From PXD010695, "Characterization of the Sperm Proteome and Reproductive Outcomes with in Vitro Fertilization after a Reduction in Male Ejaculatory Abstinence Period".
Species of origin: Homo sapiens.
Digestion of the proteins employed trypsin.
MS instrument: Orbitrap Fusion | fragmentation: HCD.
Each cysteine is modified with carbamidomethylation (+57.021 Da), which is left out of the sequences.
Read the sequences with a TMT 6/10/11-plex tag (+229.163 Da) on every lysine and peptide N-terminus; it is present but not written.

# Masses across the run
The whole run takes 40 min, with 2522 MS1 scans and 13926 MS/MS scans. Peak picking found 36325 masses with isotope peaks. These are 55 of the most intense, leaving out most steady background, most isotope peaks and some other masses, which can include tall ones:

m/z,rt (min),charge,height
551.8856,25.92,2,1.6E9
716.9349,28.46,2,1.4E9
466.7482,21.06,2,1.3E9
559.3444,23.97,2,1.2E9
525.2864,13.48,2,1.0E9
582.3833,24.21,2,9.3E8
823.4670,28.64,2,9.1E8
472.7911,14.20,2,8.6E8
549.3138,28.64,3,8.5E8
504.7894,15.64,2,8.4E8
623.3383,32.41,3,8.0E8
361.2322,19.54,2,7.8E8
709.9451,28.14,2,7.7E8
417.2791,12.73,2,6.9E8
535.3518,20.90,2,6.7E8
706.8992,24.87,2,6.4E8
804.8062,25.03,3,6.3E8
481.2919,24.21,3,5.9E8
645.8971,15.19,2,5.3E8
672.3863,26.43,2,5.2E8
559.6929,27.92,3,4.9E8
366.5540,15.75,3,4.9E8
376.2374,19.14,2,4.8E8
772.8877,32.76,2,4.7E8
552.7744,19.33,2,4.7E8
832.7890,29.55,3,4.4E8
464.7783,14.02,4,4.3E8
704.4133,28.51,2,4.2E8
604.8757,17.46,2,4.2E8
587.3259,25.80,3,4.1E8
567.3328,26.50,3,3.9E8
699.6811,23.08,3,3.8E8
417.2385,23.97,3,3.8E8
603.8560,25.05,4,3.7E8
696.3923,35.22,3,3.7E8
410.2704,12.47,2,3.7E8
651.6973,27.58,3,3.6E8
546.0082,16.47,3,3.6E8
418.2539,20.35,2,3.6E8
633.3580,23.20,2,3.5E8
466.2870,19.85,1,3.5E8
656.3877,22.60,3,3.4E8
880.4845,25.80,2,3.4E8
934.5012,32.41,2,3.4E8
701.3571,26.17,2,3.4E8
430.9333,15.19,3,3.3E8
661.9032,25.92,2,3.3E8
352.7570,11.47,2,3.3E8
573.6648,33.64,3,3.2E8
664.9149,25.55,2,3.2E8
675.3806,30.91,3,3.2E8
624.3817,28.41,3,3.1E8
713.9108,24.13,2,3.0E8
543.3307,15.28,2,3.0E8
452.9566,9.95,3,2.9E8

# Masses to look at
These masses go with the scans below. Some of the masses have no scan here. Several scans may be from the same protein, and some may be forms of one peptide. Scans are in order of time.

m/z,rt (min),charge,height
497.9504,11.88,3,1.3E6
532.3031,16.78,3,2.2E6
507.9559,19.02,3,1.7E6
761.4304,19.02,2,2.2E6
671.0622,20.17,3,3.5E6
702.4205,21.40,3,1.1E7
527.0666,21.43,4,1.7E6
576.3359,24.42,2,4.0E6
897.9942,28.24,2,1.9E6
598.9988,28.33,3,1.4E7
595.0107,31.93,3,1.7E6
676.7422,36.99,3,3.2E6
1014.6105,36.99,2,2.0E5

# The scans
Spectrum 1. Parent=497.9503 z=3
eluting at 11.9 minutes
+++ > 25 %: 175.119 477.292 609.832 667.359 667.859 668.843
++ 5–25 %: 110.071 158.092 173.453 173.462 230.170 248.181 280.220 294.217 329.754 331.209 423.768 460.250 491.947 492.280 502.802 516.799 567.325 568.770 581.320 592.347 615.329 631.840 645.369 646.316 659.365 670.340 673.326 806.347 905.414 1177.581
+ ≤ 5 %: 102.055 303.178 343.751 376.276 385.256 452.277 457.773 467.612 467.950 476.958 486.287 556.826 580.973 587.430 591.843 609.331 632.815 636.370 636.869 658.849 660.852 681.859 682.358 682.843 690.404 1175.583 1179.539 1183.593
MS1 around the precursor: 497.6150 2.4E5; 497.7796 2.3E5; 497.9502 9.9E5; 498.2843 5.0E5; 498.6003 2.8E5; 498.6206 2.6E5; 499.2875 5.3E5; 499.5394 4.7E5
ID: KVCGEEGVR
Estimated confidence: confident, 99%
Interpreted peaks: y1 at 175.119, y3 at 331.209, y4 at 460.250, y6 at 646.316, y7 at 806.347, y8 at 905.414, b1 at 587.430, b1 2+ at 294.217, b2 2+ at 343.751, b3 2+ at 423.768, b4 2+ at 452.277, b5 2+ at 516.799, b6 2+ at 581.320, b7 2+ at 609.832, b8 2+ at 659.365, y1-NH3 at 158.092, parent-H2O 3+ at 491.947, imm E at 102.055, whole tag at 230.170, parent-H2O 3+ M+1 at 492.280

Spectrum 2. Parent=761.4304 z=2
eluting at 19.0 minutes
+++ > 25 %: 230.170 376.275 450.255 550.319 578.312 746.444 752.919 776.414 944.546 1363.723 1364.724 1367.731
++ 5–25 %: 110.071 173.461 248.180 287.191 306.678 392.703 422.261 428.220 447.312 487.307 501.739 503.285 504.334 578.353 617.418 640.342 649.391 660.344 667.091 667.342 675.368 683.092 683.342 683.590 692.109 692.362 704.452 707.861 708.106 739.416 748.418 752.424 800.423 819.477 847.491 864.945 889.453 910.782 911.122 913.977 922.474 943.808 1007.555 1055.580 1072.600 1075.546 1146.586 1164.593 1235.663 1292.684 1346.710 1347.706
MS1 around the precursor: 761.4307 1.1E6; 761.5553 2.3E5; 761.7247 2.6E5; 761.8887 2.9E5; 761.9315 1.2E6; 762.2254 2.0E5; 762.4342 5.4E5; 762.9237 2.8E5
ID: GYQPTPAMAK
Estimated confidence: confident, 99%
Interpreted peaks: y1 at 376.275, y2 at 447.312, y3 at 578.353, y4 at 649.391, y5 at 746.444, y6 at 847.491, y7 at 944.546, y8 at 1072.600, y9 at 1235.663, b1 at 287.191, b2 at 450.255, b3 at 578.312, b4 at 675.368, b5 at 776.414, b8 at 1075.546, b9 at 1146.586, y8-NH3 at 1055.580, a2 at 422.261, a3 at 550.319, a5 at 748.418, parent-H2O 2+ at 752.424, parent-NH3 2+ at 752.919, whole tag at 230.170

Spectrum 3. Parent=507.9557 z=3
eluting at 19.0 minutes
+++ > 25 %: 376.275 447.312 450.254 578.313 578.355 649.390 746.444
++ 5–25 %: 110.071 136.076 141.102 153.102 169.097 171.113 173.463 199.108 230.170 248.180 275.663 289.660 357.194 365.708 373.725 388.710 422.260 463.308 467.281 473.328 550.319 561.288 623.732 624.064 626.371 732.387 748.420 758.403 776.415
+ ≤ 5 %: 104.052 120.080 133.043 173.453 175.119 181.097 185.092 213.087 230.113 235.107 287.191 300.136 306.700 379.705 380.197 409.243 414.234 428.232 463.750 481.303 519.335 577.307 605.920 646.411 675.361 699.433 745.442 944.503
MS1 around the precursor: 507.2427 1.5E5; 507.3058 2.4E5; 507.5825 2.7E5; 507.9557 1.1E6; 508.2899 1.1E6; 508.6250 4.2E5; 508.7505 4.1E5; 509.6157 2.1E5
The same neutral mass as scan 2, at another charge and at about the same time. The peaks in common include scan 2's b3, b4, b5, y1, y2, y3, y4 and y5.
ID: GYQPTPAMAK
Estimated confidence: confident, 99%
Interpreted peaks: y1 at 376.275, y2 at 447.312, y3 at 578.355, y4 at 649.390, y5 at 746.444, y5 2+ at 373.725, b1 at 287.191, b2 at 450.254, b3 at 578.313, b4 at 675.361, b5 at 776.415, b7 at 944.503, b3-NH3 at 561.288, b5-H2O at 758.403, a2 at 422.260, a3 at 550.319, a5 at 748.420, int. PA-CO at 141.102, int. PA at 169.097, int. PT-CO at 171.113, int. PT-H2O at 181.097, int. PT at 199.108, int. PAM at 300.136, imm M at 104.052, imm Y at 136.076, whole tag at 230.170

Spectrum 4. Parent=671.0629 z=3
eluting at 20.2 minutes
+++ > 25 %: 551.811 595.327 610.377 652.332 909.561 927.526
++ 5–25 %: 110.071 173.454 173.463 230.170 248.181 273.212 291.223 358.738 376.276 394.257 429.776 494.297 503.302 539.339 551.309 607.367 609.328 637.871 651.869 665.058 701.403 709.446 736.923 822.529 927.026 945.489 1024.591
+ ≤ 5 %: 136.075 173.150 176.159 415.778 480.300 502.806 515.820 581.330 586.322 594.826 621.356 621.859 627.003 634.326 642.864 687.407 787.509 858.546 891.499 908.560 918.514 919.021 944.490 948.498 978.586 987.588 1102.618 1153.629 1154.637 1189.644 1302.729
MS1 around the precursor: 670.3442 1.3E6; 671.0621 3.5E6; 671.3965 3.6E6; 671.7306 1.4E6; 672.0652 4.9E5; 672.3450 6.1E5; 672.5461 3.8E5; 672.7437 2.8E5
ID: KEAAEN(+0.98)SLVAYK
Estimated confidence: confident, 99%
Interpreted peaks: y1 at 376.276, y2 at 539.339, y3 at 610.377, y4 at 709.446, y5 at 822.529, y6 at 909.561, y7 at 1024.591, y8 at 1153.629, b2 2+ at 358.738, b3 at 787.509, b3 2+ at 394.257, b4 at 858.546, b4 2+ at 429.776, b5 at 987.588, b5 2+ at 494.297, b6 at 1102.618, b6 2+ at 551.811, b7 at 1189.644, b7 2+ at 595.327, b8 at 1302.729, b8 2+ at 651.869, b9 2+ at 701.403, b10 2+ at 736.923, b7-H2O 2+ at 586.322, b8-H2O 2+ at 642.864, parent-H2O 3+ at 665.058, imm Y at 136.075, whole tag at 230.170, y8 M+1 at 1154.637

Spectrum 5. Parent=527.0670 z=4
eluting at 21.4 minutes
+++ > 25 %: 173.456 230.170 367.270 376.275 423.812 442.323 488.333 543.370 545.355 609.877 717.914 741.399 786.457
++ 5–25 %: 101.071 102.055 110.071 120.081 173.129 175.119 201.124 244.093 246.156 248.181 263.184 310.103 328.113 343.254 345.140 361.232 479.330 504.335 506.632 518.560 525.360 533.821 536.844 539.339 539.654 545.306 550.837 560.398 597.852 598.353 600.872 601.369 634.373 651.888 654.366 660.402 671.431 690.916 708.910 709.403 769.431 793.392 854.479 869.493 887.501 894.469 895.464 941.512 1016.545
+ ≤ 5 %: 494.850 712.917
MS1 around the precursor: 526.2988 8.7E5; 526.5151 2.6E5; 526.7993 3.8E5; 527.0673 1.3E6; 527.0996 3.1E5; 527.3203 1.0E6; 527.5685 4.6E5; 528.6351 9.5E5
ID: LVTQDTENELKK
Estimated confidence: confident, 99%
Interpreted peaks: y1 at 376.275, y2 2+ at 367.270, y3 2+ at 423.812, y4 2+ at 488.333, y5 2+ at 545.355, y6 2+ at 609.877, y7 2+ at 660.402, y8 2+ at 717.914, b1 at 343.254, b2 at 442.323, b3 at 543.370, b4 at 671.431, b5 at 786.457, b6 at 887.501, b7 at 1016.545, y4-H2O 2+ at 479.330, y5-NH3 2+ at 536.844, y6-H2O 2+ at 600.872, y6-NH3 2+ at 601.369, y7-NH3 2+ at 651.888, y8-H2O 2+ at 708.910, y8-NH3 2+ at 709.403, b3-H2O at 525.360, b5-NH3 at 769.431, b6-H2O at 869.493, int. VT-CO at 173.129, int. VT at 201.124, int. QD at 244.093, int. TQD at 345.140, imm Q at 101.071, imm E at 102.055, whole tag at 230.170

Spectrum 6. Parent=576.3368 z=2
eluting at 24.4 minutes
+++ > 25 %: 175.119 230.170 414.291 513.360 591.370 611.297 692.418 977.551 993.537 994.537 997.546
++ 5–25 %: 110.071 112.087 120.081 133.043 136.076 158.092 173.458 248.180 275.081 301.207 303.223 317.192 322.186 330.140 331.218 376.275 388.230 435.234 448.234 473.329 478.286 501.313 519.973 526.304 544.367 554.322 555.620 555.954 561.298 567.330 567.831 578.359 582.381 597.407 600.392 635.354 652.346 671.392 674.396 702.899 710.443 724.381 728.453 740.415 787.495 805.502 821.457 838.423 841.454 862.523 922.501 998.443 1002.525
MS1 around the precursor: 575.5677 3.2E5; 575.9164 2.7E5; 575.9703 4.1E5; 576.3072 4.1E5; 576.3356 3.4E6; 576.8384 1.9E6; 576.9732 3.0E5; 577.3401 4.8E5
ID: TFITIGDR
Estimated confidence: confident, 99%
Interpreted peaks: y1 at 175.119, y5 at 561.298, y7 at 821.457, b1 at 331.218, b2 at 478.286, b3 at 591.370, b4 at 692.418, b5 at 805.502, b6 at 862.523, b7 at 977.551, y1-NH3 at 158.092, y3-NH3 at 330.140, b5-H2O at 787.495, a1 at 303.223, parent-H2O 2+ at 567.330, imm R-NH3 at 112.087, imm F at 120.081, whole tag at 230.170, parent-H2O 2+ M+1 at 567.831

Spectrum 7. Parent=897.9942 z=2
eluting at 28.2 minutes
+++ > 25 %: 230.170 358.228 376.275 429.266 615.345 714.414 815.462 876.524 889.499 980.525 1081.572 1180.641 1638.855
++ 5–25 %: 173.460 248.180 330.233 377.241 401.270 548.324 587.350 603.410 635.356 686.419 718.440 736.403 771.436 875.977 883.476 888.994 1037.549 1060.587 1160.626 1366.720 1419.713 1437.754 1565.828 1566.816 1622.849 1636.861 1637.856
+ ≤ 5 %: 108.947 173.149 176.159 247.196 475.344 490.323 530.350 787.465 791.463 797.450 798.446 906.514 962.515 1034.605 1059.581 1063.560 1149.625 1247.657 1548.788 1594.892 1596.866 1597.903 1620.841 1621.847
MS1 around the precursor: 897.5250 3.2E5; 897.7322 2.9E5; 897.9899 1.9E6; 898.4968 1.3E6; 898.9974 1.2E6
ID: QAWVTPFTSGDK
Estimated confidence: confident, 99%
Interpreted peaks: y1 at 376.275, y3 at 548.324, y4 at 635.356, y5 at 736.403, y6 at 883.476, y7 at 980.525, y8 at 1081.572, y9 at 1180.641, y10 at 1366.720, y11 at 1437.754, b1 at 358.228, b2 at 429.266, b3 at 615.345, b4 at 714.414, b5 at 815.462, b7 at 1059.581, b8 at 1160.626, b9 at 1247.657, b11 at 1419.713, y7-H2O at 962.515, y8-H2O at 1063.560, b5-H2O at 797.450, a1 at 330.233, a2 at 401.270, a3 at 587.350, a4 at 686.419, a5 at 787.465, parent-H2O 2+ at 888.994, whole tag at 230.170, b7 M+1 at 1060.587

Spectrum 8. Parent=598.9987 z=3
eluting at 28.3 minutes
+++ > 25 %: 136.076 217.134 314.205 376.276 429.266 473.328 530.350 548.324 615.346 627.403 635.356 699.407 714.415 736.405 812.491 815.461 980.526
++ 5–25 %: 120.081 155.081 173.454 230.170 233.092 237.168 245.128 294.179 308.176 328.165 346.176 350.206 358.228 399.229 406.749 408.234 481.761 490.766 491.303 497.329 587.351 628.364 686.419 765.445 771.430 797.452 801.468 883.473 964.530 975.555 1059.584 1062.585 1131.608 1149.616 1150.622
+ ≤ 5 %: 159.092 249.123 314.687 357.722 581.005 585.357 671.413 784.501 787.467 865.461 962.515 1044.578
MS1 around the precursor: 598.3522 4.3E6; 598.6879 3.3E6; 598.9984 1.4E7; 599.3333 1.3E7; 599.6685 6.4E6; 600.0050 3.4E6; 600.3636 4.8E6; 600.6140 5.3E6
The same neutral mass as scan 7, in a different charge state and at about the same time. Recurring here: scan 7's b5, b7, y1, y3, y4, y5, y6 and y7.
ID: QAWVTPFTSGDK
Estimated confidence: confident, 99%
Interpreted peaks: y1 at 376.276, y2 at 491.303, y3 at 548.324, y4 at 635.356, y5 at 736.405, y6 at 883.473, y7 at 980.526, y7 2+ at 490.766, b1 at 358.228, b2 at 429.266, b3 at 615.346, b4 at 714.415, b5 at 815.461, b7 at 1059.584, y6-H2O at 865.461, y7-H2O at 962.515, y7-H2O 2+ at 481.761, b5-H2O at 797.452, a3 at 587.351, a4 at 686.419, a5 at 787.467, int. PF-CO at 217.134, int. PF at 245.128, int. FT at 249.123, int. TPF-H2O at 328.165, int. TPF at 346.176, imm F at 120.081, imm W at 159.092, whole tag at 230.170

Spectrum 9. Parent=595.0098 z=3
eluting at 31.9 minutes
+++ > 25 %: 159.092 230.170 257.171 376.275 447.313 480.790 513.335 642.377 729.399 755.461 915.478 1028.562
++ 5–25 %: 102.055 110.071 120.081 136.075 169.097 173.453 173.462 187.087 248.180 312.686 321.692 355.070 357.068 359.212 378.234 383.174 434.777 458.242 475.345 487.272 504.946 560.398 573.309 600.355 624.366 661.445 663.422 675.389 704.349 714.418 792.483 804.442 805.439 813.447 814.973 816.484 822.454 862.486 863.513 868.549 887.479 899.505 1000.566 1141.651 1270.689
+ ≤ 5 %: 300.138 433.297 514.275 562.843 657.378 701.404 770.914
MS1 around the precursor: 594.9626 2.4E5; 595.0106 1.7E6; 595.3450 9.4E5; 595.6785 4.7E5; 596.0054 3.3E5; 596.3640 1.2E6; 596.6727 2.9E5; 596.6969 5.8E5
ID: EQIEWLIEHK
Estimated confidence: confident, 99%
Interpreted peaks: y1 at 376.275, y2 at 513.335, y2 2+ at 257.171, y3 at 642.377, y3 2+ at 321.692, y4 at 755.461, y4 2+ at 378.234, y5 at 868.549, y5 2+ at 434.777, b1 at 359.212, b2 at 487.272, b3 at 600.355, b4 at 729.399, b5 at 915.478, b6 at 1028.562, b7 at 1141.651, b8 at 1270.689, y3-H2O at 624.366, y3-H2O 2+ at 312.686, a4 at 701.404, a5 at 887.479, a6 at 1000.566, imm E at 102.055, imm H at 110.071, imm W at 159.092, whole tag at 230.170

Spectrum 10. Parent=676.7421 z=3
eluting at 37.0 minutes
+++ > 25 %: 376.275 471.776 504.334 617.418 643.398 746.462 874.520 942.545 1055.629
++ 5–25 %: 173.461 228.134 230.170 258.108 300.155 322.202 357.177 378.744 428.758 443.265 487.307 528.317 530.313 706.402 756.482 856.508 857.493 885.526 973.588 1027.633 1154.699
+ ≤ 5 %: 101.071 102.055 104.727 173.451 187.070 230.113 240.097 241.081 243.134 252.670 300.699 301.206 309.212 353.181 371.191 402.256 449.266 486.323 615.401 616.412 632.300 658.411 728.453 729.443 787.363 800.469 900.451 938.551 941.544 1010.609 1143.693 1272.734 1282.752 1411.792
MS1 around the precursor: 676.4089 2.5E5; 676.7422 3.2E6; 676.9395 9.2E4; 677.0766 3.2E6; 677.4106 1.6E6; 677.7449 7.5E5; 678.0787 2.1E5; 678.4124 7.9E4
ID: ATQLLEGLVQELQK
Estimated confidence: confident, 99%
Interpreted peaks: y1 at 376.275, y2 at 504.334, y2 2+ at 252.670, y3 at 617.418, y3 2+ at 309.212, y4 at 746.462, y5 at 874.520, y6 at 973.588, y8 at 1143.693, y9 at 1272.734, b1 at 301.206, b2 at 402.256, b3 at 530.313, b4 at 643.398, b5 at 756.482, b6 at 885.526, b7 at 942.545, b8 at 1055.629, b9 at 1154.699, b10 at 1282.752, b11 at 1411.792, y2-H2O at 486.323, y3-NH3 2+ at 300.699, y4-H2O at 728.453, y5-H2O at 856.508, y5-NH3 at 857.493, y5-H2O 2+ at 428.758, a4 at 615.401, a8 at 1027.633, int. EG at 187.070, int. VQ at 228.134, int. TQ at 230.113, int. QE-H2O at 240.097, int. LE at 243.134, int. QE at 258.108, int. LEG at 300.155, int. QEL-H2O at 353.181, int. VQE at 357.177, int. QEL at 371.191, imm Q at 101.071, imm E at 102.055, whole tag at 230.170

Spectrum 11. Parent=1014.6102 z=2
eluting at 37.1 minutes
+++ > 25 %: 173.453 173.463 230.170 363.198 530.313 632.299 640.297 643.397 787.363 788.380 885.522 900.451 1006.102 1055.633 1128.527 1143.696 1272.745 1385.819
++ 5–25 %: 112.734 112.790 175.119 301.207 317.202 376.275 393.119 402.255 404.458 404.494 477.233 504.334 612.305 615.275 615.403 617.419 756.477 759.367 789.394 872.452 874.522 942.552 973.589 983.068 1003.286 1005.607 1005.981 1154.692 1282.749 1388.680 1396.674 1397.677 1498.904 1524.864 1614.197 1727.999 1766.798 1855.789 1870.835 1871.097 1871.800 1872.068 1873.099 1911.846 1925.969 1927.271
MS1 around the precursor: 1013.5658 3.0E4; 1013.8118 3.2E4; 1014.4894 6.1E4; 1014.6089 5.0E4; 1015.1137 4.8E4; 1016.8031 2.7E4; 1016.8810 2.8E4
The same neutral mass as scan 10, at another charge and at about the same time. Recurring here: scan 10's b10, y1, y2, y3, y5, y6, y8 and y9.
ID: ATQLLEGLVQELQK
Estimated confidence: confident, 99%
Interpreted peaks: y1 at 376.275, y2 at 504.334, y3 at 617.419, y5 at 874.522, y6 at 973.589, y8 at 1143.696, y9 at 1272.745, y10 at 1385.819, y11 at 1498.904, y13 at 1727.999, b1 at 301.207, b2 at 402.255, b3 at 530.313, b4 at 643.397, b5 at 756.477, b6 at 885.522, b7 at 942.552, b8 at 1055.633, b9 at 1154.692, b10 at 1282.749, b12 at 1524.864, a4 at 615.403, parent-H2O 2+ at 1005.607, parent-NH3 2+ at 1006.102, whole tag at 230.170

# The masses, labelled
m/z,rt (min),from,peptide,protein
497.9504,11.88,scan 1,KVCGEEGVR,EPS8L2
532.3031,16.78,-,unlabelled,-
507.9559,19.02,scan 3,GYQPTPAMAK,EPS8L2
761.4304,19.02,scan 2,GYQPTPAMAK,EPS8L2
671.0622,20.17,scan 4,KEAAEN(+0.98)SLVAYK,YWHAE
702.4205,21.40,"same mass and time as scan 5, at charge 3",LVTQDTENELKK,STAT5A (or a close relative)
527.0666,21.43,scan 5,LVTQDTENELKK,STAT5A (or a close relative)
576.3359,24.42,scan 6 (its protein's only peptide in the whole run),TFITIGDR,MAP2K3 (rests on one peptide)
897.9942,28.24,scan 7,QAWVTPFTSGDK,ACADS
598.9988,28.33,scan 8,QAWVTPFTSGDK,ACADS
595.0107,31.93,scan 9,EQIEWLIEHK,CUL5
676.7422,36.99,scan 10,ATQLLEGLVQELQK,STAT5A (or a close relative)
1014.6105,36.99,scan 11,ATQLLEGLVQELQK,STAT5A (or a close relative)

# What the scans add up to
- Scans 1, 2 and 3: 2 peptides of Epidermal growth factor receptor kinase substrate 8-like protein 2 (EPS8L2, Q9H6S3). These scans cover residues 486-495 and 668-676 of its 715 residues.
- Scans 5, 10 and 11: 2 peptides of Signal transducer and activator of transcription 5A (STAT5A, P42229). These scans cover residues 57-70 and 153-164 of its 794 residues. Each could also come from a close relative.